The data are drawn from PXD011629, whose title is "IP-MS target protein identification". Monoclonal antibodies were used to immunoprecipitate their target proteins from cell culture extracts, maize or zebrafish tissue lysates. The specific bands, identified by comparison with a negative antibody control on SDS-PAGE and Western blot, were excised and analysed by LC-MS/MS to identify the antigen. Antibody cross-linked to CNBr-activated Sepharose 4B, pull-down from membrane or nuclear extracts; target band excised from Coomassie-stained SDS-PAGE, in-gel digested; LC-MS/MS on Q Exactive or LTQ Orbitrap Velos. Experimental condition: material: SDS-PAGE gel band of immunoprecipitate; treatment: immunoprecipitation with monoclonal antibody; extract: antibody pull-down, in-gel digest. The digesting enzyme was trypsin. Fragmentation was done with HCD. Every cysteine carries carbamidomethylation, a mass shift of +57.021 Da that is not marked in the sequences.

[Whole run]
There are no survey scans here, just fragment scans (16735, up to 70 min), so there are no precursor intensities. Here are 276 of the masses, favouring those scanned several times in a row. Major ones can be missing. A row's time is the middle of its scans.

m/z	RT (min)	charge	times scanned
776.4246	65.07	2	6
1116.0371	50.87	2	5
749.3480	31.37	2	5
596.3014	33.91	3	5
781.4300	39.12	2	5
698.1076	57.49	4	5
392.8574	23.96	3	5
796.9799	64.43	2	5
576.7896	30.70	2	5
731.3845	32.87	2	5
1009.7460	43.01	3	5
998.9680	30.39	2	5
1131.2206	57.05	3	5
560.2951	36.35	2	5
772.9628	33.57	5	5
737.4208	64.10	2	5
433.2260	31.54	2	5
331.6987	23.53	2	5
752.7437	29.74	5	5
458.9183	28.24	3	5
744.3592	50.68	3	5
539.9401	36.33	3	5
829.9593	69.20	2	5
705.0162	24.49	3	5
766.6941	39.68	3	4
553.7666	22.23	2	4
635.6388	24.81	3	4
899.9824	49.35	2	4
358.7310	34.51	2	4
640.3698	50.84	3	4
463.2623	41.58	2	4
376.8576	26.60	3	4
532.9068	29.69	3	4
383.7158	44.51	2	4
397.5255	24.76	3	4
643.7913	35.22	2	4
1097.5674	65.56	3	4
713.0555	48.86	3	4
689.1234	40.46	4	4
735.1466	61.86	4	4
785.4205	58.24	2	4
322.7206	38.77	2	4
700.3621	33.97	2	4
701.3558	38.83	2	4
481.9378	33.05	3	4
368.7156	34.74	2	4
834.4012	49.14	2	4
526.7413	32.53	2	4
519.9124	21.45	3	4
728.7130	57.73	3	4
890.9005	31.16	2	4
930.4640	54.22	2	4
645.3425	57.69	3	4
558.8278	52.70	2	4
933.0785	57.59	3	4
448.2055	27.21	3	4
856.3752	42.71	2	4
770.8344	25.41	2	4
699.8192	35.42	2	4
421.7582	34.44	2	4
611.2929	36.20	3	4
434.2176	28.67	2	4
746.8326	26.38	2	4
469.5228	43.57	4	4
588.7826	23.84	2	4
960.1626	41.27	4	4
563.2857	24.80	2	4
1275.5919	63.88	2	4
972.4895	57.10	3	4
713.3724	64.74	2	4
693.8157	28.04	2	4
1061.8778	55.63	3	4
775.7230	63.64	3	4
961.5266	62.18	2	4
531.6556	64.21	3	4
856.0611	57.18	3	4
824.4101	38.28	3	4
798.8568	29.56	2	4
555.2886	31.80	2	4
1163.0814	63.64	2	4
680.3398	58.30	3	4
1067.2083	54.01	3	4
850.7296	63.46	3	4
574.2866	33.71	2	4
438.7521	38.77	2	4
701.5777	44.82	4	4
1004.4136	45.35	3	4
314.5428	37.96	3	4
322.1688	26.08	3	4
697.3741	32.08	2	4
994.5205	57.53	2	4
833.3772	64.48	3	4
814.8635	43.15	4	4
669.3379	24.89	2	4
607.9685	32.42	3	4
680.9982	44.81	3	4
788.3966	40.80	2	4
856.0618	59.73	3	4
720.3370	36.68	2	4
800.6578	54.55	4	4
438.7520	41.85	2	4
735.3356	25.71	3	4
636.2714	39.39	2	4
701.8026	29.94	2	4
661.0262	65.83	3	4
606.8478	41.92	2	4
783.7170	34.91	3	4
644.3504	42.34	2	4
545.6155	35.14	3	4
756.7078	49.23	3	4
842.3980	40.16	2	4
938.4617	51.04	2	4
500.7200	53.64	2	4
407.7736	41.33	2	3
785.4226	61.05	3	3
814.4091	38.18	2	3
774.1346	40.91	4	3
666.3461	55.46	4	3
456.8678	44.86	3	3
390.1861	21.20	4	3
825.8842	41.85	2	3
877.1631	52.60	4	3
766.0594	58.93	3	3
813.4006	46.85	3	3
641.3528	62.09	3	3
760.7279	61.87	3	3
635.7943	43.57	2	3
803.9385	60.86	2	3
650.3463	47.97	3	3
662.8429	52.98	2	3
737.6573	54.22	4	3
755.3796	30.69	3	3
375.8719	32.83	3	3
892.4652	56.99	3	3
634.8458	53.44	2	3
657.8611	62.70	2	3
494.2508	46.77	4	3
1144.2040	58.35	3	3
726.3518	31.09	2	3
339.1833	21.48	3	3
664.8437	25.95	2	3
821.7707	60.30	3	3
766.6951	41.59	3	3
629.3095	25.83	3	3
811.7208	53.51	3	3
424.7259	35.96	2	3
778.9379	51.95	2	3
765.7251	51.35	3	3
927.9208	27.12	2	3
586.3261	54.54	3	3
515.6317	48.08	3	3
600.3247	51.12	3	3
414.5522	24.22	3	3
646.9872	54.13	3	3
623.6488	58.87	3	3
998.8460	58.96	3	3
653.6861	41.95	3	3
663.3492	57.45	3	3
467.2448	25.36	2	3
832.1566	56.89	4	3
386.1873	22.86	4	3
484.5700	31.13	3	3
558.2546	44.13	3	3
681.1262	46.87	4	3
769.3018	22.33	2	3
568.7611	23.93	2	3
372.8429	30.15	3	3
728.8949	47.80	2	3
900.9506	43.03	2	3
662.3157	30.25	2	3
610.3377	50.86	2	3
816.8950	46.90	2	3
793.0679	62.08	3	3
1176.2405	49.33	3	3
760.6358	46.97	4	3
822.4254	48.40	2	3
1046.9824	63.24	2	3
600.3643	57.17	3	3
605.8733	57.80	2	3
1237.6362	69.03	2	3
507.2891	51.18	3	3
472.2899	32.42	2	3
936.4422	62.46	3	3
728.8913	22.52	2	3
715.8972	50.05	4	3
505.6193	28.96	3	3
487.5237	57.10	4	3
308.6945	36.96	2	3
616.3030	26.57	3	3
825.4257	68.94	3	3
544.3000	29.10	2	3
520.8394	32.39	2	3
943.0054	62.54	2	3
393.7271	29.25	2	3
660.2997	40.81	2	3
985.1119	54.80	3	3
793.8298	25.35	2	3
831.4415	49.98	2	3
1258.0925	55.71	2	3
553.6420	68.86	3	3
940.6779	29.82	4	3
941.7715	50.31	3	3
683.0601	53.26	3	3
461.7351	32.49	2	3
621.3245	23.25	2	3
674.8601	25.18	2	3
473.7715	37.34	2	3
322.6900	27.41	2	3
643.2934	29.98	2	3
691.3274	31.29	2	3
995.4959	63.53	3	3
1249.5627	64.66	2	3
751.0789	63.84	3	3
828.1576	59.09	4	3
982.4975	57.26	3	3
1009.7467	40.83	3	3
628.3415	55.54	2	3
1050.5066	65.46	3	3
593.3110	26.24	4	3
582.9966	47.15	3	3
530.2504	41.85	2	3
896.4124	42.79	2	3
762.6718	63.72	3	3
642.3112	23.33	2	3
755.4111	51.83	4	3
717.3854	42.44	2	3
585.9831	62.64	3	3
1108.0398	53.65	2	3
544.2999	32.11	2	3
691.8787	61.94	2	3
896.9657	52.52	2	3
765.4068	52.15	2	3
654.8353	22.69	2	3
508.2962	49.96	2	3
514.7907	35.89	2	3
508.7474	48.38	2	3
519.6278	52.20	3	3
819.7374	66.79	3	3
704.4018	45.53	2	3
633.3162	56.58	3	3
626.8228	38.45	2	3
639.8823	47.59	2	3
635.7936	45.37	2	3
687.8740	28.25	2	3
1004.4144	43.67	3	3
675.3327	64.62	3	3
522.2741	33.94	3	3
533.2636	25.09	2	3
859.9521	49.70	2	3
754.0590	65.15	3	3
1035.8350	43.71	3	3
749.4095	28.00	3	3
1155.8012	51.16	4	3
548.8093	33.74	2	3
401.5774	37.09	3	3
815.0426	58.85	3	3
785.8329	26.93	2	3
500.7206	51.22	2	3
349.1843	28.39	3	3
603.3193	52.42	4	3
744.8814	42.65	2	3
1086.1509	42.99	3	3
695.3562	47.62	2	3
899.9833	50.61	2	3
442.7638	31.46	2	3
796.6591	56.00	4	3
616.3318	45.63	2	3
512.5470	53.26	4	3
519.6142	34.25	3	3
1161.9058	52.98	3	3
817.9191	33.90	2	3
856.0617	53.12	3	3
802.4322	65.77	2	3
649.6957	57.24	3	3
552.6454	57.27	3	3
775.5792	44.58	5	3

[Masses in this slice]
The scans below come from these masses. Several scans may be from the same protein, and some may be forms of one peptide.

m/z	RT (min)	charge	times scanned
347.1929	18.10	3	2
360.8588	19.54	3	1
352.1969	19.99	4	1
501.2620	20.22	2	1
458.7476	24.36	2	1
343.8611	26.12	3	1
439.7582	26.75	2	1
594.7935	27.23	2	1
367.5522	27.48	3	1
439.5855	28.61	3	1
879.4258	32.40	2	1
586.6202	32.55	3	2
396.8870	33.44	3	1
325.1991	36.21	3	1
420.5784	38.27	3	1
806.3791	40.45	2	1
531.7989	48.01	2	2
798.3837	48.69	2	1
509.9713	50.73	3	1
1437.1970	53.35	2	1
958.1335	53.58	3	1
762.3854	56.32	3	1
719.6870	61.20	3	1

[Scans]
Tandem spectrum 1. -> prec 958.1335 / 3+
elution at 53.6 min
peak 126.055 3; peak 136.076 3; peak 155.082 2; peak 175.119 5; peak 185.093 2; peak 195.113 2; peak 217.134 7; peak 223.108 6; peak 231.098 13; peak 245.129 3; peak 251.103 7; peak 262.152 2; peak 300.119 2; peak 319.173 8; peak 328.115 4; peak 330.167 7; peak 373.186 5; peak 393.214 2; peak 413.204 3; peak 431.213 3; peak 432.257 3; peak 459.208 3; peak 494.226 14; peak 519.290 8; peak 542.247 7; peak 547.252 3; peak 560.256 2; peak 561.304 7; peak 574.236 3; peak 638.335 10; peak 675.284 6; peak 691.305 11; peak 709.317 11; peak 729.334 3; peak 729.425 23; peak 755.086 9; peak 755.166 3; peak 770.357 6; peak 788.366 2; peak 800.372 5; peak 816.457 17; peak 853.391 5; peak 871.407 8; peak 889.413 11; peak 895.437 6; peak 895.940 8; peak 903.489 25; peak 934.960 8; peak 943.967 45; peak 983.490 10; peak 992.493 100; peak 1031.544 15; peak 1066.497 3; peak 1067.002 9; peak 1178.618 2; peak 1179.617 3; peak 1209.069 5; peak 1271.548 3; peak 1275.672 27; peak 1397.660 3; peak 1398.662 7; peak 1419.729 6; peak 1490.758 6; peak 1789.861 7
Assignment: TEVEDTLTPPPSDAGSPFQSSPLSLGSR
Probability correct: 99%
From: Sterol regulatory element-binding protein 1 (SREBF1, P36956, Homo sapiens)
Annotation:
| m/z | ion |
|---|---|
| 175.12 | y1 +R |
| 262.15 | y2 +S |
| 319.17 | y3 +G |
| 432.26 | y4 +L |
| 519.29 | y5 +S |
| 729.43 | y7 +PL |
| 816.46 | y8 +S |
| 903.49 | y9 +S |
| 1031.54 | y10 +Q |
| 1178.62 | y11 +F |
| 1275.67 | y12 +P |
| 638.34 | y12++ |
| 1419.73 | y14 +GS |
| 1490.76 | y15 +A |
| 1789.86 | y18 +PSD |
| 895.44 | y18++ |
| 943.97 | y19++ +P |
| 992.49 | y20++ +P |
| 231.10 | b2 +TE |
| 330.17 | b3 +V |
| 459.21 | b4 +E |
| 574.24 | b5 +D |
| 675.28 | b6 +T |
| 788.37 | b7 +L |
| 889.41 | b8 +T |
| 934.96 | y19-H2O++ |
| 983.49 | y20-H2O++ |
| 770.36 | b7-H2O |
| 871.41 | b8-H2O |
| 431.21 | a4 |
| 185.09 | int PS |
| 195.11 | int PP |
| 217.13 | int PF-CO |
| 245.13 | int PF |
| 300.12 | int PSD |
| 373.19 | int PFQ |
| 393.21 | int TPPP |
| 494.23 | int PPPSD |
| 547.25 | int PFQSS |
| 895.94 | y18++ isotope |
| 1179.62 | y11 isotope |

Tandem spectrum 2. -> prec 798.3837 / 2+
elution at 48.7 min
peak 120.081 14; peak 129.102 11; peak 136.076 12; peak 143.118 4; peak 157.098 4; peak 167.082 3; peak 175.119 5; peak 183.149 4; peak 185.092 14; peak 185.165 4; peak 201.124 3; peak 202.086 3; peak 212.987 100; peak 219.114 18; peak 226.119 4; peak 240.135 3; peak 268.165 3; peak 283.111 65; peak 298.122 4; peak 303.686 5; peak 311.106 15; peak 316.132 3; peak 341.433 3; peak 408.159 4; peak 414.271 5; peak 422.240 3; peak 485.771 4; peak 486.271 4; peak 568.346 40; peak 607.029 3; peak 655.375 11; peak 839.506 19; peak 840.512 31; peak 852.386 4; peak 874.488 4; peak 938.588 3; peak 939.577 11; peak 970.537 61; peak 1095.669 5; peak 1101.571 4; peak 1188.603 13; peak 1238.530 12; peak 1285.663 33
Assignment: M[+15.9949]YPSMPAFSPGPGIK
Probability correct: 99%
From: Sterol regulatory element-binding protein 1 (SREBF1, P36956, Homo sapiens)
Annotation:
| m/z | ion |
|---|---|
| 414.27 | y4 |
| 568.35 | y6 +PG |
| 655.38 | y7 +S |
| 970.54 | y10 +PAF |
| 485.77 | y10++ |
| 1101.57 | y11 +M |
| 1188.60 | y12 +S |
| 1285.66 | y13 +P |
| 311.11 | b2 +M[+15.9949]Y |
| 408.16 | b3 +P |
| 129.10 | y1-H2O |
| 283.11 | a2 |
| 157.10 | int PS-CO |
| 167.08 | int PS-H2O |
| 185.09 | int PS |
| 219.11 | int AF |
| 268.17 | int PGI |
| 298.12 | int PSM-H2O |
| 316.13 | int PSM |
| 422.24 | int PGPGI |
| 120.08 | immonium F |
| 136.08 | immonium Y |
| 486.27 | y10++ isotope |

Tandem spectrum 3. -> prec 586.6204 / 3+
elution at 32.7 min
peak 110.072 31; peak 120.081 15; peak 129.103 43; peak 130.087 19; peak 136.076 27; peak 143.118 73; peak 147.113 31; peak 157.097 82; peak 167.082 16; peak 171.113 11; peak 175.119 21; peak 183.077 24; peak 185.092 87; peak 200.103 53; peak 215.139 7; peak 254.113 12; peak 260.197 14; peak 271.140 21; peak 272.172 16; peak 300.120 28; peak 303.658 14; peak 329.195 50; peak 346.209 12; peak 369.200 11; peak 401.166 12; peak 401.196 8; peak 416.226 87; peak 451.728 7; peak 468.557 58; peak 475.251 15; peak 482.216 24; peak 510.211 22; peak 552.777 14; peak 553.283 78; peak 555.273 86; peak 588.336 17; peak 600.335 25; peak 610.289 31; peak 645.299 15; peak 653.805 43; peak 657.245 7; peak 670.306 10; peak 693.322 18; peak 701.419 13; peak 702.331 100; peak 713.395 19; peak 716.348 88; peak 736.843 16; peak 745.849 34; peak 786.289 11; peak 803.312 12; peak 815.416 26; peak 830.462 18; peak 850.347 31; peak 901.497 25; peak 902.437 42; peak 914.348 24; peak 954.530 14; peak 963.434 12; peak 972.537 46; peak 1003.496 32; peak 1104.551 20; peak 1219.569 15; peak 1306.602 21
Assignment: GLPSPSDTTSVYHSPGR
Probability correct: 99%
From: Sterol regulatory element-binding protein 1 (SREBF1, P36956, Homo sapiens)
Annotation:
| m/z | ion |
|---|---|
| 175.12 | y1 +R |
| 329.20 | y3 +PG |
| 416.23 | y4 +S |
| 553.28 | y5 +H |
| 716.35 | y6 +Y |
| 815.42 | y7 +V |
| 451.73 | y8++ +S |
| 1003.50 | y9 +T |
| 1104.55 | y10 +T |
| 552.78 | y10++ |
| 1219.57 | y11 +D |
| 610.29 | y11++ |
| 1306.60 | y12 +S |
| 653.81 | y12++ |
| 702.33 | y13++ +P |
| 745.85 | y14++ +S |
| 171.11 | b2 +GL |
| 200.10 | y4-NH3++ |
| 693.32 | y13-H2O++ |
| 736.84 | y14-H2O++ |
| 143.12 | a2 |
| 157.10 | int PS-CO |
| 167.08 | int PS-H2O |
| 185.09 | int PS |
| 300.12 | int PSD |
| 401.17 | int PSDT |
| 110.07 | immonium H |
| 136.08 | immonium Y |

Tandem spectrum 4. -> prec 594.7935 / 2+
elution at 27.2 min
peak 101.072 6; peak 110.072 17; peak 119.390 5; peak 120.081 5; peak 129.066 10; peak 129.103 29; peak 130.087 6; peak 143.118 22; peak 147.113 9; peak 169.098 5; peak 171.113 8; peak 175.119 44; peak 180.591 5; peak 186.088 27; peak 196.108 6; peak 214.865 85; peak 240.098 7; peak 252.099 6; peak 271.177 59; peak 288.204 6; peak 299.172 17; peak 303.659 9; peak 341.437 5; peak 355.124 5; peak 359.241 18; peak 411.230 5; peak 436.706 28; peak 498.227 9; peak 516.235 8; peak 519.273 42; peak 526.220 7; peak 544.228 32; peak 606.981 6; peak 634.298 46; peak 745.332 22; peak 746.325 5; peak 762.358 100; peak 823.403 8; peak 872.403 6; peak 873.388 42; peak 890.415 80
Assignment: AGGLQQDCALR
Probability correct: 99%
From: Sterol regulatory element-binding protein 1 (SREBF1, P36956, Homo sapiens)
Annotation:
| m/z | ion |
|---|---|
| 175.12 | y1 +R |
| 288.20 | y2 +L |
| 359.24 | y3 +A |
| 519.27 | y4 +C |
| 634.30 | y5 +D |
| 762.36 | y6 +Q |
| 890.42 | y7 +Q |
| 129.07 | b2 +AG |
| 186.09 | b3 +G |
| 299.17 | b4 +L |
| 271.18 | y2-NH3 |
| 745.33 | y6-NH3 |
| 872.40 | y7-H2O |
| 873.39 | y7-NH3 |
| 436.71 | y7-H2O++ |
| 101.07 | a2 |
| 143.12 | int GL-CO |
| 171.11 | int GL |

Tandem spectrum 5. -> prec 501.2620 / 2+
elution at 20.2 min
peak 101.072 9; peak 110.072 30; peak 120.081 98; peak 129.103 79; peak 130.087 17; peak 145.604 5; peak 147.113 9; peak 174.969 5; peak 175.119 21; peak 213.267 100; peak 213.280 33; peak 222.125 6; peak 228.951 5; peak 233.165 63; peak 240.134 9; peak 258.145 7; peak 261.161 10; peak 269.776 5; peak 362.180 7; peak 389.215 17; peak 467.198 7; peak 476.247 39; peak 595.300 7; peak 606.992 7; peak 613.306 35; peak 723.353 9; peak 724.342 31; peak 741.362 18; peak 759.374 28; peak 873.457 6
Assignment: FLQHSNQK
Probability correct: 99%
From: Sterol regulatory element-binding protein 1 (SREBF1, P36956, Homo sapiens)
Annotation:
| m/z | ion |
|---|---|
| 147.11 | y1 +K |
| 476.25 | y4 +SNQ |
| 741.36 | y6 +QH |
| 261.16 | b2 +FL |
| 389.22 | b3 +Q |
| 613.31 | b5 +HS |
| 129.10 | y1-H2O |
| 130.09 | y1-NH3 |
| 258.15 | y2-NH3 |
| 723.35 | y6-H2O |
| 724.34 | y6-NH3 |
| 362.18 | y6-H2O++ |
| 595.30 | b5-H2O |
| 233.17 | a2 |
| 467.20 | int QHSN |
| 101.07 | immonium Q |
| 110.07 | immonium H |
| 120.08 | immonium F |

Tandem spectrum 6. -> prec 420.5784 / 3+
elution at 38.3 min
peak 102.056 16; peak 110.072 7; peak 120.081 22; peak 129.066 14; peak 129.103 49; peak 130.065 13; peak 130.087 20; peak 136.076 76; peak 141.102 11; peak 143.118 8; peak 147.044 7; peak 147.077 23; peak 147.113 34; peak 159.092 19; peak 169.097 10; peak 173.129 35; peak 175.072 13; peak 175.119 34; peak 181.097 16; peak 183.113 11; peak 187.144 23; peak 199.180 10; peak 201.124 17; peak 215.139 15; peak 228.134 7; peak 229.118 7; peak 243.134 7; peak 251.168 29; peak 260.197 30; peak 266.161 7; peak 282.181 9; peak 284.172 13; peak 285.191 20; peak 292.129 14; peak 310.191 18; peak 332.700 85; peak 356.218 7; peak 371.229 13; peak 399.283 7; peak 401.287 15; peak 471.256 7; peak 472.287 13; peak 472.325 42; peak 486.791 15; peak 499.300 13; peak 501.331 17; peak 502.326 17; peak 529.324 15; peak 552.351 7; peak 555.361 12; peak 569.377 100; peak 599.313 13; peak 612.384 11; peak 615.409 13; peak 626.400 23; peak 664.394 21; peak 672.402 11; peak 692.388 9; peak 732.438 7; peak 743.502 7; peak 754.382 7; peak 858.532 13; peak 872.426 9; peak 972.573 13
Assignment: SSINDKIIELK
Probability correct: 99%
From: Sterol regulatory element-binding protein 1 (SREBF1, P36956, Homo sapiens) (or a close relative)
Annotation:
| m/z | ion |
|---|---|
| 147.11 | y1 +K |
| 260.20 | y2 +L |
| 502.33 | y4 +IE |
| 615.41 | y5 +I |
| 743.50 | y6 +K |
| 858.53 | y7 +D |
| 972.57 | y8 +N |
| 486.79 | y8++ |
| 175.07 | b2 +SS |
| 129.10 | y1-H2O |
| 130.09 | y1-NH3 |
| 371.23 | y3-H2O |
| 147.08 | a2 |
| 102.06 | immonium E |
Probably mixed in: RKPFYPALIR (3+, m/z 420.92): y1 175.12, y3 401.29, y4 472.33, b4 529.32, y5 569.38, b5 692.39, y6 732.44

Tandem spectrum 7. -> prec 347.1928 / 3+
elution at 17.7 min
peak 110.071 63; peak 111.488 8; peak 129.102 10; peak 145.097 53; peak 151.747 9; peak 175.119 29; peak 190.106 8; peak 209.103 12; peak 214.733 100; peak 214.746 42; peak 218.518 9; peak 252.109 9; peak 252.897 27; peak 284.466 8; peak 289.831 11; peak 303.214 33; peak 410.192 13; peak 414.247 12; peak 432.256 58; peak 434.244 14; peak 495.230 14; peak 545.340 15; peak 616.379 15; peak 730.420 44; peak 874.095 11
Assignment: TAHNAIEKR
Probability correct: 99%
From: Sterol regulatory element-binding protein 1 (SREBF1, P36956, Homo sapiens)
Annotation:
| m/z | ion |
|---|---|
| 175.12 | y1 +R |
| 303.21 | y2 +K |
| 432.26 | y3 +E |
| 545.34 | y4 +I |
| 616.38 | y5 +A |
| 730.42 | y6 +N |
| 434.24 | y7++ +H |
| 289.83 | y7+++ |
| 495.23 | b5 |
| 414.25 | y3-H2O |
| 145.10 | a2 |
| 209.10 | int AH |
| 252.11 | int HN |
| 110.07 | immonium H |

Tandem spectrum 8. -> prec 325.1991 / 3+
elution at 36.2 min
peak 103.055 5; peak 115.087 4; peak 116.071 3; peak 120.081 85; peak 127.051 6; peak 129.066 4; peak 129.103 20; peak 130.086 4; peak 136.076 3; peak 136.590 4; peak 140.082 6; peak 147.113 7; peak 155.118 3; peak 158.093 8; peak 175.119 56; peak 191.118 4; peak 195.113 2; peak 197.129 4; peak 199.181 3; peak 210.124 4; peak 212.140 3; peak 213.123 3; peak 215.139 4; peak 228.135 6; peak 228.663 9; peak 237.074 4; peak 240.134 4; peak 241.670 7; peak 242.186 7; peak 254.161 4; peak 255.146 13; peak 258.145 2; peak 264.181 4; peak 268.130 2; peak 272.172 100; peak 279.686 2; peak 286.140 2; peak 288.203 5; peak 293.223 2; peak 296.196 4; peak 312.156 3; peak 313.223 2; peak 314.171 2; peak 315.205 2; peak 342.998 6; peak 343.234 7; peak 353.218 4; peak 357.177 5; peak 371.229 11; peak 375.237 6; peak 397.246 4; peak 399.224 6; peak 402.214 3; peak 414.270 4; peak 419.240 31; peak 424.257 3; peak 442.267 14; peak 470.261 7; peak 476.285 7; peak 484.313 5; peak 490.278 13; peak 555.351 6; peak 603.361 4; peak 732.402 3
Assignment: LKEIAFPR
Probability correct: 98%
From: AMSH-like protease (STAMBPL1, Q96FJ0, Homo sapiens)
Annotation:
| m/z | ion |
|---|---|
| 175.12 | y1 +R |
| 272.17 | y2 +P |
| 136.59 | y2++ |
| 419.24 | y3 +F |
| 210.12 | y3++ |
| 490.28 | y4 +A |
| 603.36 | y5 +I |
| 732.40 | y6 +E |
| 242.19 | b2 +LK |
| 371.23 | b3 +E |
| 484.31 | b4 +I |
| 555.35 | b5 +A |
| 158.09 | y1-NH3 |
| 254.16 | y2-H2O |
| 255.15 | y2-NH3 |
| 402.21 | y3-NH3 |
| 353.22 | b3-H2O |
| 343.23 | a3 |
| 240.13 | int KE-H2O |
| 258.15 | int KE |
| 314.17 | int EIA |
| 442.27 | int KEIA |
| 120.08 | immonium F |

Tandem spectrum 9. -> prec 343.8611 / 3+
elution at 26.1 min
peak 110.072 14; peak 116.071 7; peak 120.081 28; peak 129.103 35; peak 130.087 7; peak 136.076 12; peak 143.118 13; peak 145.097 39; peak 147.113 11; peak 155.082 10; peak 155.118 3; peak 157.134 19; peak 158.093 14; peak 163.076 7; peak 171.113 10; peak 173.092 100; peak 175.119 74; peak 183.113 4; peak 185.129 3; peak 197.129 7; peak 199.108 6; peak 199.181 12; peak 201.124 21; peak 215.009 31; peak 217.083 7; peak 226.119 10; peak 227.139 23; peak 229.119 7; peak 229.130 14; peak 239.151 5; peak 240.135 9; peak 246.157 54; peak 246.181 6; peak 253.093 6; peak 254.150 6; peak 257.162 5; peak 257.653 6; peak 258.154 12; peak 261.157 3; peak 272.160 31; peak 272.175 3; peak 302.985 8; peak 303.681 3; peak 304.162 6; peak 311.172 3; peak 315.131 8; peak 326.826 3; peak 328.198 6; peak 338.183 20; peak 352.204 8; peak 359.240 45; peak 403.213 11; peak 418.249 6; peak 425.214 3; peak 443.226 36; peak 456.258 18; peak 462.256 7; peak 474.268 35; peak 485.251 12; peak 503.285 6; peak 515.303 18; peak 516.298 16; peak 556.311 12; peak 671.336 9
Assignment: KQADLDLAR
Probability correct: 99%
From: Sterol regulatory element-binding protein 1 (SREBF1, P36956, Homo sapiens) (or a close relative)
Annotation:
| m/z | ion |
|---|---|
| 175.12 | y1 +R |
| 246.16 | y2 +A |
| 359.24 | y3 +L |
| 474.27 | y4 +D |
| 257.16 | b2 +KQ |
| 328.20 | b3 +A |
| 443.23 | b4 +D |
| 556.31 | b5 +L |
| 671.34 | b6 +D |
| 158.09 | y1-NH3 |
| 229.13 | y2-NH3 |
| 456.26 | y4-H2O |
| 239.15 | b2-H2O |
| 240.14 | b2-NH3 |
| 311.17 | b3-NH3 |
| 425.21 | b4-H2O |
| 338.18 | precursor-NH3+++ |
| 315.13 | int QAD |

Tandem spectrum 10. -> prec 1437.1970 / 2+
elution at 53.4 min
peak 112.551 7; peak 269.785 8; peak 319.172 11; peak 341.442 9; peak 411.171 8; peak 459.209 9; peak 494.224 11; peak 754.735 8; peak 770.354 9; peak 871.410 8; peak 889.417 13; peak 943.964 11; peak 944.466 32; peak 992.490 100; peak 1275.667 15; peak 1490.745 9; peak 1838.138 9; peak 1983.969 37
Assignment: TEVEDTLTPPPSDAGSPFQSSPLSLGSR via the M+1 peak
Probability correct: 60%
From: Sterol regulatory element-binding protein 1 (SREBF1, P36956, Homo sapiens), if the peptide is right
Annotation:
| m/z | ion |
|---|---|
| 319.17 | y3 +GSR |
| 1275.67 | y12 |
| 1490.75 | y15 +AGS |
| 943.96 | y19++ |
| 1983.97 | y20 +P |
| 992.49 | y20++ |
| 459.21 | b4 |
| 889.42 | b8 |
| 770.35 | b7-H2O |
| 871.41 | b8-H2O |
| 494.22 | int PPPSD |
| 944.47 | y19++ isotope |

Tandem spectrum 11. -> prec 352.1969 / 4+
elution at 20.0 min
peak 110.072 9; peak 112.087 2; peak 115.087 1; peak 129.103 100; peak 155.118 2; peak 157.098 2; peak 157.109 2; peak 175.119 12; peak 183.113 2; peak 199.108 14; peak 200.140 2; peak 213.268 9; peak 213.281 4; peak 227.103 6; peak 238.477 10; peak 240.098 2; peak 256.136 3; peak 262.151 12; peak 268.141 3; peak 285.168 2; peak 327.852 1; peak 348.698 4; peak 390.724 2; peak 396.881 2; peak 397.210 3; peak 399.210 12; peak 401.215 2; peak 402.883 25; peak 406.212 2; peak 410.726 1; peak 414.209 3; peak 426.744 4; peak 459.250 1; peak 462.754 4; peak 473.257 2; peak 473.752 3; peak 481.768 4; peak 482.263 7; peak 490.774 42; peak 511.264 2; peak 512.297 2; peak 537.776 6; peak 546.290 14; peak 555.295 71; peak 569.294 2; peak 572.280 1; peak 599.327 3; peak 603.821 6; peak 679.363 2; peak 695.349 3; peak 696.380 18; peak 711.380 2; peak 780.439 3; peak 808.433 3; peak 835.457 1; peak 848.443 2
Assignment: AKPEQRPSLHSR
Probability correct: 99%
From: Sterol regulatory element-binding protein 1 (SREBF1, P36956, Homo sapiens)
Annotation:
| m/z | ion |
|---|---|
| 175.12 | y1 +R |
| 262.15 | y2 +S |
| 399.21 | y3 +H |
| 512.30 | y4 +L |
| 599.33 | y5 +S |
| 696.38 | y6 +P |
| 348.70 | y6++ |
| 426.74 | y7++ +R |
| 490.77 | y8++ +Q |
| 555.30 | y9++ +E |
| 603.82 | y10++ +P |
| 402.88 | y10+++ |
| 200.14 | b2 +AK |
| 157.11 | y1-H2O |
| 835.46 | y7-NH3 |
| 481.77 | y8-H2O++ |
| 482.26 | y8-NH3++ |
| 546.29 | y9-H2O++ |
| 183.11 | b2-NH3 |
| 199.11 | int PE-CO |
| 227.10 | int PE |
| 285.17 | int QR |
| 414.21 | int EQR |
| 511.26 | int PEQR |
| 695.35 | int PEQRPS |
| 110.07 | immonium H |
| 112.09 | immonium R-NH3 |

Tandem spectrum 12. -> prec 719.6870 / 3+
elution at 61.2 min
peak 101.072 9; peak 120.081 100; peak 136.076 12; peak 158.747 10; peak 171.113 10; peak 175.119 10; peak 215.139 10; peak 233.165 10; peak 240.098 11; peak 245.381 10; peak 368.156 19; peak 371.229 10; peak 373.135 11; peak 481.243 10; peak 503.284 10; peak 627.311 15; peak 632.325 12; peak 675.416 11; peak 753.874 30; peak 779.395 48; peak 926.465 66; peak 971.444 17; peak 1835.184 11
Assignment: QQQLESEQFLFFEDQLK
Probability correct: 90%
From: AMSH-like protease (STAMBPL1, Q96FJ0, Homo sapiens)
Annotation:
| m/z | ion |
|---|---|
| 503.28 | y4 |
| 632.33 | y5 +E |
| 779.40 | y6 +F |
| 926.47 | y7 +F |
| 627.31 | b5 |
| 971.44 | b8 +SEQ |
| 371.23 | y3-NH3 |
| 240.10 | b2-NH3 |
| 368.16 | b3-NH3 |
| 481.24 | b4-NH3 |
| 101.07 | a1 |
| 373.14 | int EDQ |
| 120.08 | immonium F |

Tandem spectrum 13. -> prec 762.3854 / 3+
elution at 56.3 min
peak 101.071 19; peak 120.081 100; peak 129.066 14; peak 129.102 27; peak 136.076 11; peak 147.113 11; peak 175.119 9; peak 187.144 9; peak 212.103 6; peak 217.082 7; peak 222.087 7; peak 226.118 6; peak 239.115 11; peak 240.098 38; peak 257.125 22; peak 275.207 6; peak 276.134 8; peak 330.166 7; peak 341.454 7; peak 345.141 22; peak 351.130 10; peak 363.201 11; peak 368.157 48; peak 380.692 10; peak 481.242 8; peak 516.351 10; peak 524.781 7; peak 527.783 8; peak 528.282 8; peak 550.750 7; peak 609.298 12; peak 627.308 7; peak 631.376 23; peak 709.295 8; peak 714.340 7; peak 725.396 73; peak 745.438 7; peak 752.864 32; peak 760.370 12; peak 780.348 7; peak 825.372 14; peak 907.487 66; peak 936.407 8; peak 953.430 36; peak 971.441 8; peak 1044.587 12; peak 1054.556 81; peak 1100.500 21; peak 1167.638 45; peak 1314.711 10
Against scan 12, the neutral mass is about 128.10 Da heavier. Shared peaks include scan 12's b5 and b8. Moved by the same mass: that scan's y4 to 631.38 (y5 here), y6 to 907.49 (y7 here), y7 to 1054.56 (y8 here).
Assignment: QQQLESEQFLFFEDQLKK
Probability correct: 99%
From: AMSH-like protease (STAMBPL1, Q96FJ0, Homo sapiens)
Annotation:
| m/z | ion |
|---|---|
| 147.11 | y1 +K |
| 275.21 | y2 +K |
| 516.35 | y4 +QL |
| 631.38 | y5 +D |
| 907.49 | y7 +FE |
| 1054.56 | y8 +F |
| 527.78 | y8++ |
| 1167.64 | y9 +L |
| 1314.71 | y10 +F |
| 257.13 | b2 +QQ |
| 627.31 | b5 +QLE |
| 714.34 | b6 +S |
| 971.44 | b8 +EQ |
| 129.10 | y1-H2O |
| 239.12 | b2-H2O |
| 240.10 | b2-NH3 |
| 368.16 | b3-NH3 |
| 481.24 | b4-NH3 |
| 609.30 | b5-H2O |
| 825.37 | b7-H2O |
| 953.43 | b8-H2O |
| 1100.50 | b9-H2O |
| 101.07 | a1 |
| 217.08 | int ES |
| 276.13 | int QF |
| 330.17 | int LES |
| 345.14 | int SEQ |
| 120.08 | immonium F |
| 528.28 | y8++ isotope |

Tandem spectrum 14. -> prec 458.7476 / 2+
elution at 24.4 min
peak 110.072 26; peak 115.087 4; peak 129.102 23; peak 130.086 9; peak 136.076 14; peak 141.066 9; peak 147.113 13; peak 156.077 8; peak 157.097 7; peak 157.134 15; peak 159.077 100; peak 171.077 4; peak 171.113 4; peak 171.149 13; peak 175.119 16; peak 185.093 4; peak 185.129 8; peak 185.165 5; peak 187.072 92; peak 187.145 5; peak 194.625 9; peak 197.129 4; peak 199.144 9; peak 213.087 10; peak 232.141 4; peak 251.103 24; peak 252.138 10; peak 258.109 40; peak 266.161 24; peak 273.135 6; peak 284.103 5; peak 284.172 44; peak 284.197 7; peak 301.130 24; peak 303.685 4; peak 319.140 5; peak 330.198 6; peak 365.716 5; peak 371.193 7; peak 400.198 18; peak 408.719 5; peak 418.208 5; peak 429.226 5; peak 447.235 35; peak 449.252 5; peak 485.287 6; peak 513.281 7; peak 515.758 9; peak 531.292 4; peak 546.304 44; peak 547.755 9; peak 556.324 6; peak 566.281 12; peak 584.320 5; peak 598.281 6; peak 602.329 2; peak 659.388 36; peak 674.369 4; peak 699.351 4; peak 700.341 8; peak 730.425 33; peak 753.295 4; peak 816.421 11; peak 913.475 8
Assignment: DAALVYHK
Probability correct: 99%
From: Sterol regulatory element-binding protein 1 (SREBF1, P36956, Homo sapiens) (or a close relative)
Annotation:
| m/z | ion |
|---|---|
| 147.11 | y1 +K |
| 284.17 | y2 +H |
| 447.24 | y3 +Y |
| 546.30 | y4 +V |
| 659.39 | y5 +L |
| 330.20 | y5++ |
| 730.43 | y6 +A |
| 365.72 | y6++ |
| 187.07 | b2 +DA |
| 258.11 | b3 +A |
| 371.19 | b4 +L |
| 129.10 | y1-H2O |
| 130.09 | y1-NH3 |
| 266.16 | y2-H2O |
| 429.23 | y3-H2O |
| 159.08 | a2 |
| 157.13 | int AL-CO |
| 185.13 | int AL |
| 273.14 | int YH-CO |
| 284.20 | int ALV |
| 301.13 | int YH |
| 400.20 | int VYH |
| 513.28 | int LVYH |
| 110.07 | immonium H |
| 136.08 | immonium Y |

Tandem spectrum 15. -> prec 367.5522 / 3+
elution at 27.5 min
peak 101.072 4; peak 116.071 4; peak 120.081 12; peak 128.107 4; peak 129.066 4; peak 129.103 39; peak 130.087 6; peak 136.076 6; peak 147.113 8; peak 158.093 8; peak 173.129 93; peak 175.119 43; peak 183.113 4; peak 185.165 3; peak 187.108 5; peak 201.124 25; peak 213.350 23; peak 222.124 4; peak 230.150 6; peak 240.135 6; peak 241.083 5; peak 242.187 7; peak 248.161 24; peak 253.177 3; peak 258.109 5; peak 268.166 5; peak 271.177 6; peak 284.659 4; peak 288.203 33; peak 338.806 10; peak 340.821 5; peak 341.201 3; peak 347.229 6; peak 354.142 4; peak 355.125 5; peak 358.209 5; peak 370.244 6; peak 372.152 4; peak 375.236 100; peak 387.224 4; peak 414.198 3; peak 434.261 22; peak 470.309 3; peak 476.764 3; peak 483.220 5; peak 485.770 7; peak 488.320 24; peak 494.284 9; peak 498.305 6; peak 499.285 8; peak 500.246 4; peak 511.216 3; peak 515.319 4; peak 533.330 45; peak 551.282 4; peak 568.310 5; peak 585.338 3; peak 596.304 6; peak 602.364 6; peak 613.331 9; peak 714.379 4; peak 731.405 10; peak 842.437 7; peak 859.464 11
Assignment: LKQENLSLR
Probability correct: 99%
From: Sterol regulatory element-binding protein 1 (SREBF1, P36956, Homo sapiens)
Annotation:
| m/z | ion |
|---|---|
| 175.12 | y1 +R |
| 288.20 | y2 +L |
| 375.24 | y3 +S |
| 488.32 | y4 +L |
| 602.36 | y5 +N |
| 731.41 | y6 +E |
| 859.46 | y7 +Q |
| 494.28 | y8++ +K |
| 242.19 | b2 +LK |
| 370.24 | b3 +Q |
| 499.29 | b4 +E |
| 613.33 | b5 +N |
| 158.09 | y1-NH3 |
| 271.18 | y2-NH3 |
| 358.21 | y3-NH3 |
| 470.31 | y4-H2O |
| 585.34 | y5-NH3 |
| 714.38 | y6-NH3 |
| 842.44 | y7-NH3 |
| 485.77 | y8-NH3++ |
| 596.30 | b5-NH3 |
| 173.13 | int LS-CO |
| 183.11 | int LS-H2O |
| 201.12 | int LS |
| 258.11 | int QE |
| 354.14 | int QEN-H2O |
| 372.15 | int QEN |
| 500.25 | int KQEN |
| 101.07 | immonium Q |

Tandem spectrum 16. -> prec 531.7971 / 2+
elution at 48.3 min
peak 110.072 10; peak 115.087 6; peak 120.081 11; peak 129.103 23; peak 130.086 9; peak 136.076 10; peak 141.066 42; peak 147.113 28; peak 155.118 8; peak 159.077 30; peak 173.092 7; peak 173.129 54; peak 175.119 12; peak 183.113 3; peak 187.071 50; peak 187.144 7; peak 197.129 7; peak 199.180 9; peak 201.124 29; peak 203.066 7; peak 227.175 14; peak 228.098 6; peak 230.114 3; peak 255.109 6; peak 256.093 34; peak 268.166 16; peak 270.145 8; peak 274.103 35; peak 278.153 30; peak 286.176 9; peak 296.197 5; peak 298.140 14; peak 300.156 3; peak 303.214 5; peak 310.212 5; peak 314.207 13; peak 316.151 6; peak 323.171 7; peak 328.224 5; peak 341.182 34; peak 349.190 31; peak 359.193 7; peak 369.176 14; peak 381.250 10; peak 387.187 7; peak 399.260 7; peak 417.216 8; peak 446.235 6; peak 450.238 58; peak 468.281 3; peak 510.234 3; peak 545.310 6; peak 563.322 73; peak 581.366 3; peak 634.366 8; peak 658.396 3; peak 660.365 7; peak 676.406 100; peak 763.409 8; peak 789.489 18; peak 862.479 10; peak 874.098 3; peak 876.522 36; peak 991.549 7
Assignment: ADSLLLTAMK
Probability correct: 99%
From: Sterol regulatory element-binding protein 1 (SREBF1, P36956, Homo sapiens)
Annotation:
| m/z | ion |
|---|---|
| 147.11 | y1 +K |
| 278.15 | y2 +M |
| 349.19 | y3 +A |
| 450.24 | y4 +T |
| 563.32 | y5 +L |
| 676.41 | y6 +L |
| 789.49 | y7 +L |
| 876.52 | y8 +S |
| 991.55 | y9 +D |
| 187.07 | b2 +AD |
| 274.10 | b3 +S |
| 387.19 | b4 +L |
| 129.10 | y1-H2O |
| 130.09 | y1-NH3 |
| 545.31 | y5-H2O |
| 658.40 | y6-H2O |
| 256.09 | b3-H2O |
| 369.18 | b4-H2O |
| 159.08 | a2 |
| 359.19 | a4 |
| 173.09 | int TA |
| 173.13 | int SL-CO |
| 183.11 | int SL-H2O |
| 199.18 | int LL-CO |
| 201.12 | int SL |
| 203.07 | int DS |
| 227.18 | int LL |
| 268.17 | int LTA-H2O |
| 286.18 | int LTA |
| 296.20 | int SLL-H2O |
| 298.14 | int DSL-H2O |
| 310.21 | int LLT-H2O |
| 314.21 | int SLL |
| 316.15 | int DSL |
| 328.22 | int LLT |
| 399.26 | int LLTA |
| 417.22 | int LTAM |

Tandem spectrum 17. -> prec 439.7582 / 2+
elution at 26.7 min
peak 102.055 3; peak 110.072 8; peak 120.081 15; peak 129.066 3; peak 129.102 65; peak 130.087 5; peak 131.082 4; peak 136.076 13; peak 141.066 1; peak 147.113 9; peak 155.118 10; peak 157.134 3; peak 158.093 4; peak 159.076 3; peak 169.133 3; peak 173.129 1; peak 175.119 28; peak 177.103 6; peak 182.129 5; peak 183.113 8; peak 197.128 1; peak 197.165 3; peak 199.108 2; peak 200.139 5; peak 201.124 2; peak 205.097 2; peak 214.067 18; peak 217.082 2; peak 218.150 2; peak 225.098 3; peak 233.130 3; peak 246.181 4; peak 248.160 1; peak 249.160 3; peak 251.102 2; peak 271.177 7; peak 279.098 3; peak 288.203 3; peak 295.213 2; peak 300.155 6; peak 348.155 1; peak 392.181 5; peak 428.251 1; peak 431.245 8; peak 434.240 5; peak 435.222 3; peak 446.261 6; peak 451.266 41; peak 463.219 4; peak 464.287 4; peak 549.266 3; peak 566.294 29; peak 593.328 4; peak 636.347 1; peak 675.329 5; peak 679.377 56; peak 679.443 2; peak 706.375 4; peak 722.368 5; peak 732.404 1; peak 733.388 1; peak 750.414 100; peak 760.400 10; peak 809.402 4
Assignment: KAIDYIR
Probability correct: 99%
From: Sterol regulatory element-binding protein 1 (SREBF1, P36956, Homo sapiens)
Annotation:
| m/z | ion |
|---|---|
| 175.12 | y1 +R |
| 288.20 | y2 +I |
| 451.27 | y3 +Y |
| 566.29 | y4 +D |
| 679.38 | y5 +I |
| 750.41 | y6 +A |
| 200.14 | b2 +KA |
| 428.25 | b4 +ID |
| 158.09 | y1-NH3 |
| 271.18 | y2-NH3 |
| 434.24 | y3-NH3 |
| 549.27 | y4-NH3 |
| 732.40 | y6-H2O |
| 733.39 | y6-NH3 |
| 182.13 | b2-H2O |
| 183.11 | b2-NH3 |
| 295.21 | b3-H2O |
| 431.25 | precursor-NH3++ |
| 251.10 | int DY-CO |
| 279.10 | int DY |
| 300.16 | int AID |
| 392.18 | int IDY |
| 463.22 | int AIDY |
| 136.08 | immonium Y |

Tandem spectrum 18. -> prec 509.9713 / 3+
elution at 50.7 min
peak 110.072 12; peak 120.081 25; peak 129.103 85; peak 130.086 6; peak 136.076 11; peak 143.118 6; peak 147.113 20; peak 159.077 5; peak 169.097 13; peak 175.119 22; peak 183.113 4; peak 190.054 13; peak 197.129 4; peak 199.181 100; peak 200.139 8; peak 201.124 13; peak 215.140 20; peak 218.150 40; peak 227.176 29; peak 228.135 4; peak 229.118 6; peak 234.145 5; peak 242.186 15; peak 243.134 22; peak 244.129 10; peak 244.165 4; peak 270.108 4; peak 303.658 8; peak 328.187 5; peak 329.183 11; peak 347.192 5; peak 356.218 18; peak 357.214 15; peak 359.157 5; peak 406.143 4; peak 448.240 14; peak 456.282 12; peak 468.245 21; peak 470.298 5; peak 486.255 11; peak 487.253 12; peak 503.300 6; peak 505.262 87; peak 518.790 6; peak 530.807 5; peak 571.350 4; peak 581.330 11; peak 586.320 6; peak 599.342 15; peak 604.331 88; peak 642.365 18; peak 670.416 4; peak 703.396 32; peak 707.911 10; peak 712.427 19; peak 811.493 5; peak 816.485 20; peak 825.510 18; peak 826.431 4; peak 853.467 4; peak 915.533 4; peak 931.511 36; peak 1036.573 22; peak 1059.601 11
Assignment: IIELKDLVVGTEAK
Probability correct: 99%
From: Sterol regulatory element-binding protein 1 (SREBF1, P36956, Homo sapiens)
Annotation:
| m/z | ion |
|---|---|
| 147.11 | y1 +K |
| 218.15 | y2 +A |
| 347.19 | y3 +E |
| 448.24 | y4 +T |
| 505.26 | y5 +G |
| 604.33 | y6 +V |
| 703.40 | y7 +V |
| 816.49 | y8 +L |
| 931.51 | y9 +D |
| 1059.60 | y10 +K |
| 707.91 | y13++ +IEL |
| 227.18 | b2 +II |
| 356.22 | b3 +E |
| 712.43 | b6 +LKD |
| 825.51 | b7 +L |
| 129.10 | y1-H2O |
| 130.09 | y1-NH3 |
| 200.14 | y2-H2O |
| 201.12 | y2-NH3 |
| 329.18 | y3-H2O |
| 487.25 | y5-H2O |
| 244.13 | y5-H2O++ |
| 586.32 | y6-H2O |
| 642.37 | y12-H2O++ |
| 199.18 | a2 |
| 159.08 | int GT |
| 215.14 | int IE-CO |
| 229.12 | int DL |
| 242.19 | int LK |
| 243.13 | int IE |
| 328.19 | int DLV |
| 357.21 | int LKD |
| 359.16 | int GTEA |
| 456.28 | int KDLV |
| 470.30 | int LKDL |
| 486.26 | int ELKD |

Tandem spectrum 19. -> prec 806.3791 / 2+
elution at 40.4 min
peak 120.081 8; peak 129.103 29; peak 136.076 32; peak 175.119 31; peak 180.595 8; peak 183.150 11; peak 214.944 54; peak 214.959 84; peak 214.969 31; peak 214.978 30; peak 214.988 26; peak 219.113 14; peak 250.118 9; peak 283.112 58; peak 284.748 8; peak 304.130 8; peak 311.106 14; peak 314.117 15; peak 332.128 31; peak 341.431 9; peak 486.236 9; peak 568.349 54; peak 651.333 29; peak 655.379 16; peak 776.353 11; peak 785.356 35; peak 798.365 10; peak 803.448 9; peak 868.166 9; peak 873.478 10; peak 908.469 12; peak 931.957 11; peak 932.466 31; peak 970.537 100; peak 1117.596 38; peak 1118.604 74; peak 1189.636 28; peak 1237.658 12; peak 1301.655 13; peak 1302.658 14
Relative to scan 2, the neutral mass is about 15.99 Da heavier. Recurring here: that scan's b2, y6, y7 and y10. Moved by the same mass: that scan's y13 to 1301.66.
Assignment: M[+15.9949]YPSM[+15.9949]PAFSPGPGIK
Probability correct: 90%
From: Sterol regulatory element-binding protein 1 (SREBF1, P36956, Homo sapiens)
Annotation:
| m/z | ion |
|---|---|
| 568.35 | y6 |
| 655.38 | y7 +S |
| 873.48 | y9 +AF |
| 970.54 | y10 +P |
| 1301.66 | y13 +PSM[+15.9949] |
| 651.33 | y13++ |
| 311.11 | b2 +M[+15.9949]Y |
| 129.10 | y1-H2O |
| 1237.66 | y13-CH4SO |
| 283.11 | a2 |
| 314.12 | int PSM[+15.9949]-H2O |
| 332.13 | int PSM[+15.9949] |
| 120.08 | immonium F |
| 136.08 | immonium Y |
| 1302.66 | y13 isotope |

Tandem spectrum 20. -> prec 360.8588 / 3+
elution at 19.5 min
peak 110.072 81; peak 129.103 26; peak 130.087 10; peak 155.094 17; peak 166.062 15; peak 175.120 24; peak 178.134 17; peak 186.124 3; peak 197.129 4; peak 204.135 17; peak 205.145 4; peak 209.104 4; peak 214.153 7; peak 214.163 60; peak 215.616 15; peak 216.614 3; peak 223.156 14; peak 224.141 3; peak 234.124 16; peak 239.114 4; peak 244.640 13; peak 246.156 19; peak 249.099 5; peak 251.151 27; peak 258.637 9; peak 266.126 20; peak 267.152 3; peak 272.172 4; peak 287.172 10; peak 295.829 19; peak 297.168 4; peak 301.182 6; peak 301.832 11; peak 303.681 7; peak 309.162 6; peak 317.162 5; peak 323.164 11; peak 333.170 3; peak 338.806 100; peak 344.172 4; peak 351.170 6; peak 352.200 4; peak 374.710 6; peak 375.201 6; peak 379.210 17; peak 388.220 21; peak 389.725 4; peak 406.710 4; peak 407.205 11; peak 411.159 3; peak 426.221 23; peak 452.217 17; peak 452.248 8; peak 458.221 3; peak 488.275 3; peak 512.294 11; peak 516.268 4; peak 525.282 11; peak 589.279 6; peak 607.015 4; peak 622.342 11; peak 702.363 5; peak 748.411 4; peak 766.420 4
Assignment: LHQLHTM[+15.9949]GK
Probability correct: 95%
From: Sterol regulatory element-binding protein 1 (SREBF1, P36956, Homo sapiens)
Annotation:
| m/z | ion |
|---|---|
| 204.14 | y2 +GK |
| 351.17 | y3 +M[+15.9949] |
| 452.22 | y4 +T |
| 589.28 | y5 +H |
| 702.36 | y6 +L |
| 323.16 | y8+++ +HQ |
| 251.15 | b2 +LH |
| 379.21 | b3 +Q |
| 129.10 | y1-H2O |
| 130.09 | y1-NH3 |
| 186.12 | y2-H2O |
| 287.17 | y3-CH4SO |
| 388.22 | y4-CH4SO |
| 525.28 | y5-CH4SO |
| 766.42 | y7-CH4SO |
| 406.71 | y7-H2O++ |
| 407.21 | y7-NH3++ |
| 223.16 | a2 |
| 352.20 | int LHT |
| 516.27 | int HQLH |
| 110.07 | immonium H |

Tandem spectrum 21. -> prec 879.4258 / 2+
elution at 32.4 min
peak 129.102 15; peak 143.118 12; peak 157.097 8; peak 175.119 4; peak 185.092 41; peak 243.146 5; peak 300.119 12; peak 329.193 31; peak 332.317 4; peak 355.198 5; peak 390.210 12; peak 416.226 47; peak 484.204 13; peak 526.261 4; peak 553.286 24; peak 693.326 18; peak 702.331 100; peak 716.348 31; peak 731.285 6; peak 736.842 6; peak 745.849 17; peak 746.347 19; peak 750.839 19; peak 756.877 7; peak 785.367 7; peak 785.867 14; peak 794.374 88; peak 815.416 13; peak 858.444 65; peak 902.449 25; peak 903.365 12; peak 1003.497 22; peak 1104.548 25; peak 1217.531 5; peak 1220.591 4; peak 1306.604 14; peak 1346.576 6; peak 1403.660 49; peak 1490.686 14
The same neutral mass as scan 3, in a different charge state and at about the same time. The peaks in common include that scan's y5, y6, y7, y9, y10, y12, y13++ and y14++.
Assignment: GLPSPSDTTSVYHSPGR
Probability correct: 99%
From: Sterol regulatory element-binding protein 1 (SREBF1, P36956, Homo sapiens)
Annotation:
| m/z | ion |
|---|---|
| 175.12 | y1 +R |
| 329.19 | y3 +PG |
| 416.23 | y4 +S |
| 553.29 | y5 +H |
| 716.35 | y6 +Y |
| 815.42 | y7 +V |
| 902.45 | y8 +S |
| 1003.50 | y9 +T |
| 1104.55 | y10 +T |
| 1306.60 | y12 +SD |
| 1403.66 | y13 +P |
| 702.33 | y13++ |
| 1490.69 | y14 +S |
| 745.85 | y14++ |
| 794.37 | y15++ +P |
| 355.20 | b4 |
| 693.33 | y13-H2O++ |
| 736.84 | y14-H2O++ |
| 785.37 | y15-H2O++ |
| 785.87 | y15-NH3++ |
| 143.12 | a2 |
| 157.10 | int PS-CO |
| 185.09 | int PS |
| 300.12 | int PSD |
| 484.20 | int PSPSD |
| 746.35 | y14++ isotope |

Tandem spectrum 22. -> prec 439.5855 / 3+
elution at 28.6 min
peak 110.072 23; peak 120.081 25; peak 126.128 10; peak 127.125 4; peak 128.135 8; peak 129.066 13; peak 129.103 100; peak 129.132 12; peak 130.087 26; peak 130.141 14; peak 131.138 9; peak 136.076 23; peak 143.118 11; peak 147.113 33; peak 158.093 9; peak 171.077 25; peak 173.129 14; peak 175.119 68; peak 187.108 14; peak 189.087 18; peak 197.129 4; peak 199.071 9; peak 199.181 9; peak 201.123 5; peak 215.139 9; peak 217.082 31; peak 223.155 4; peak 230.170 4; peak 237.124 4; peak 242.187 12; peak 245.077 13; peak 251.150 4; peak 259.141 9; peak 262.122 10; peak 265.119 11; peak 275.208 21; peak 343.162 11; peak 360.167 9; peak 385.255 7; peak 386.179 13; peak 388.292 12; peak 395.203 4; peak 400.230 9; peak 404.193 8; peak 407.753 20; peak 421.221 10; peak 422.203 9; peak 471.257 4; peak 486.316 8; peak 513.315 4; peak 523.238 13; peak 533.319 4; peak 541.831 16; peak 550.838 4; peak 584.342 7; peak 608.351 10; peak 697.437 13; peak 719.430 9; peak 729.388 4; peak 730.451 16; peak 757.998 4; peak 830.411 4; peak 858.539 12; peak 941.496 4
Assignment: TDELKNDLLKK
Probability correct: 99%
From: AMSH-like protease (STAMBPL1, Q96FJ0, Homo sapiens)
Annotation:
| m/z | ion |
|---|---|
| 147.11 | y1 +K |
| 275.21 | y2 +K |
| 388.29 | y3 +L |
| 730.45 | y6 +NDL |
| 858.54 | y7 +K |
| 486.32 | y8++ +L |
| 550.84 | y9++ +E |
| 608.35 | y10++ +D |
| 217.08 | b2 +TD |
| 129.10 | y1-H2O |
| 130.09 | y1-NH3 |
| 541.83 | y9-H2O++ |
| 199.07 | b2-H2O |
| 189.09 | a2 |
| 343.16 | int NDL |
| 471.26 | int LKND |

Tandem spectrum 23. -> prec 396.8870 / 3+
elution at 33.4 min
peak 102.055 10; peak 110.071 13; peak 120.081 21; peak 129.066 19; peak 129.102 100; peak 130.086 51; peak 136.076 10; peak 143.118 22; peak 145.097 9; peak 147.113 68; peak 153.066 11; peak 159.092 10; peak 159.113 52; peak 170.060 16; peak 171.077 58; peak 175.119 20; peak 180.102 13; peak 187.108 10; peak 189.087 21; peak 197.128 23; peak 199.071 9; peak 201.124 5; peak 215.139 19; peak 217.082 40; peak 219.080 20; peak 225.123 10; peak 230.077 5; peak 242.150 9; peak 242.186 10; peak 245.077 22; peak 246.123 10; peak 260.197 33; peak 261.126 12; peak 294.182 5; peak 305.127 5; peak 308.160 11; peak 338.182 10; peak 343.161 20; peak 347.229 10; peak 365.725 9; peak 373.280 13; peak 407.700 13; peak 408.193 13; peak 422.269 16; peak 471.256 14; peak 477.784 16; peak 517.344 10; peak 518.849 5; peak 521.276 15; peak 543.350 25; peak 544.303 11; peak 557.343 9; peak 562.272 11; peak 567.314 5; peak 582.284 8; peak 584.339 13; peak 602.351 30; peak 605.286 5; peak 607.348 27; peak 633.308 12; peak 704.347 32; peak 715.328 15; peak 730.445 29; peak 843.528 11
Compared with scan 22, the neutral mass is about 128.10 Da lighter. Recurring here: scan 22's b2 and y1. Moved by the same mass, divided by the ion's charge: that scan's y3 to 260.20 (y2 here), y6 to 602.35 (y5 here), y7 to 730.45 (y6 here), y8++ to 422.27 (y7++ here), y10++ to 544.30 (y9++ here).
Assignment: TDELKNDLLK
Probability correct: 99%
From: AMSH-like protease (STAMBPL1, Q96FJ0, Homo sapiens)
Annotation:
| m/z | ion |
|---|---|
| 147.11 | y1 +K |
| 260.20 | y2 +L |
| 373.28 | y3 +L |
| 602.35 | y5 +ND |
| 730.45 | y6 +K |
| 365.73 | y6++ |
| 843.53 | y7 +L |
| 422.27 | y7++ |
| 544.30 | y9++ +DE |
| 217.08 | b2 +TD |
| 129.10 | y1-H2O |
| 130.09 | y1-NH3 |
| 242.19 | y2-H2O |
| 584.34 | y5-H2O |
| 477.78 | y8-H2O++ |
| 199.07 | b2-H2O |
| 189.09 | a2 |
| 343.16 | int NDL |
| 471.26 | int LKND |
| 102.06 | immonium E |

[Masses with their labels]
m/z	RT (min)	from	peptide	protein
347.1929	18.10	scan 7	TAHNAIEKR	SREBF1
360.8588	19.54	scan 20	LHQLHTM[+15.9949]GK	SREBF1
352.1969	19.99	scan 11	AKPEQRPSLHSR	SREBF1
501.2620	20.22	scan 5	FLQHSNQK	SREBF1
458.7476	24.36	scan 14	DAALVYHK	SREBF1 (or a close relative)
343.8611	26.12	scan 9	KQADLDLAR	SREBF1 (or a close relative)
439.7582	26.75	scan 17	KAIDYIR	SREBF1
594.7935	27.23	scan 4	AGGLQQDCALR	SREBF1
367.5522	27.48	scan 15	LKQENLSLR	SREBF1
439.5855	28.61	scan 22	TDELKNDLLKK	STAMBPL1
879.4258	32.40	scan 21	GLPSPSDTTSVYHSPGR	SREBF1
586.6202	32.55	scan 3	GLPSPSDTTSVYHSPGR	SREBF1
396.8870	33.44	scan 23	TDELKNDLLK	STAMBPL1
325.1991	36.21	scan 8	LKEIAFPR	STAMBPL1
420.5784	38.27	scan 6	SSINDKIIELK	SREBF1 (or a close relative)
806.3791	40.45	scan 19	M[+15.9949]YPSM[+15.9949]PAFSPGPGIK	SREBF1
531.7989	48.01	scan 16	ADSLLLTAMK	SREBF1
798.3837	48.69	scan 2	M[+15.9949]YPSMPAFSPGPGIK	SREBF1
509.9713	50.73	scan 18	IIELKDLVVGTEAK	SREBF1
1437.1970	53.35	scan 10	TEVEDTLTPPPSDAGSPFQSSPLSLGSR via the M+1 peak (uncertain)	SREBF1, if the peptide is right
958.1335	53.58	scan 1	TEVEDTLTPPPSDAGSPFQSSPLSLGSR	SREBF1
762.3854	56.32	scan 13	QQQLESEQFLFFEDQLKK	STAMBPL1
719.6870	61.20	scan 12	QQQLESEQFLFFEDQLK	STAMBPL1

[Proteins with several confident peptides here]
- Scans 1, 2, 3, 4, 5, 6, 7, 9, 11, 14, 15, 16, 17, 18, 19, 20 and 21: 15 peptides of Sterol regulatory element-binding protein 1 (SREBF1, P36956, Homo sapiens). These scans cover residues 109-123, 247-256, 326-334, 337-356, 365-388, 419-446, 469-480, 511-527, 587-595, 649-659 and 668-684 of its 1147 residues. 3 of the peptides could also come from a close relative. Scan 10 may belong here too.
- Scans 8, 12, 13, 22 and 23: 5 peptides of AMSH-like protease (STAMBPL1, Q96FJ0, Homo sapiens). These scans cover residues 110-128 and 169-186 of its 436 residues.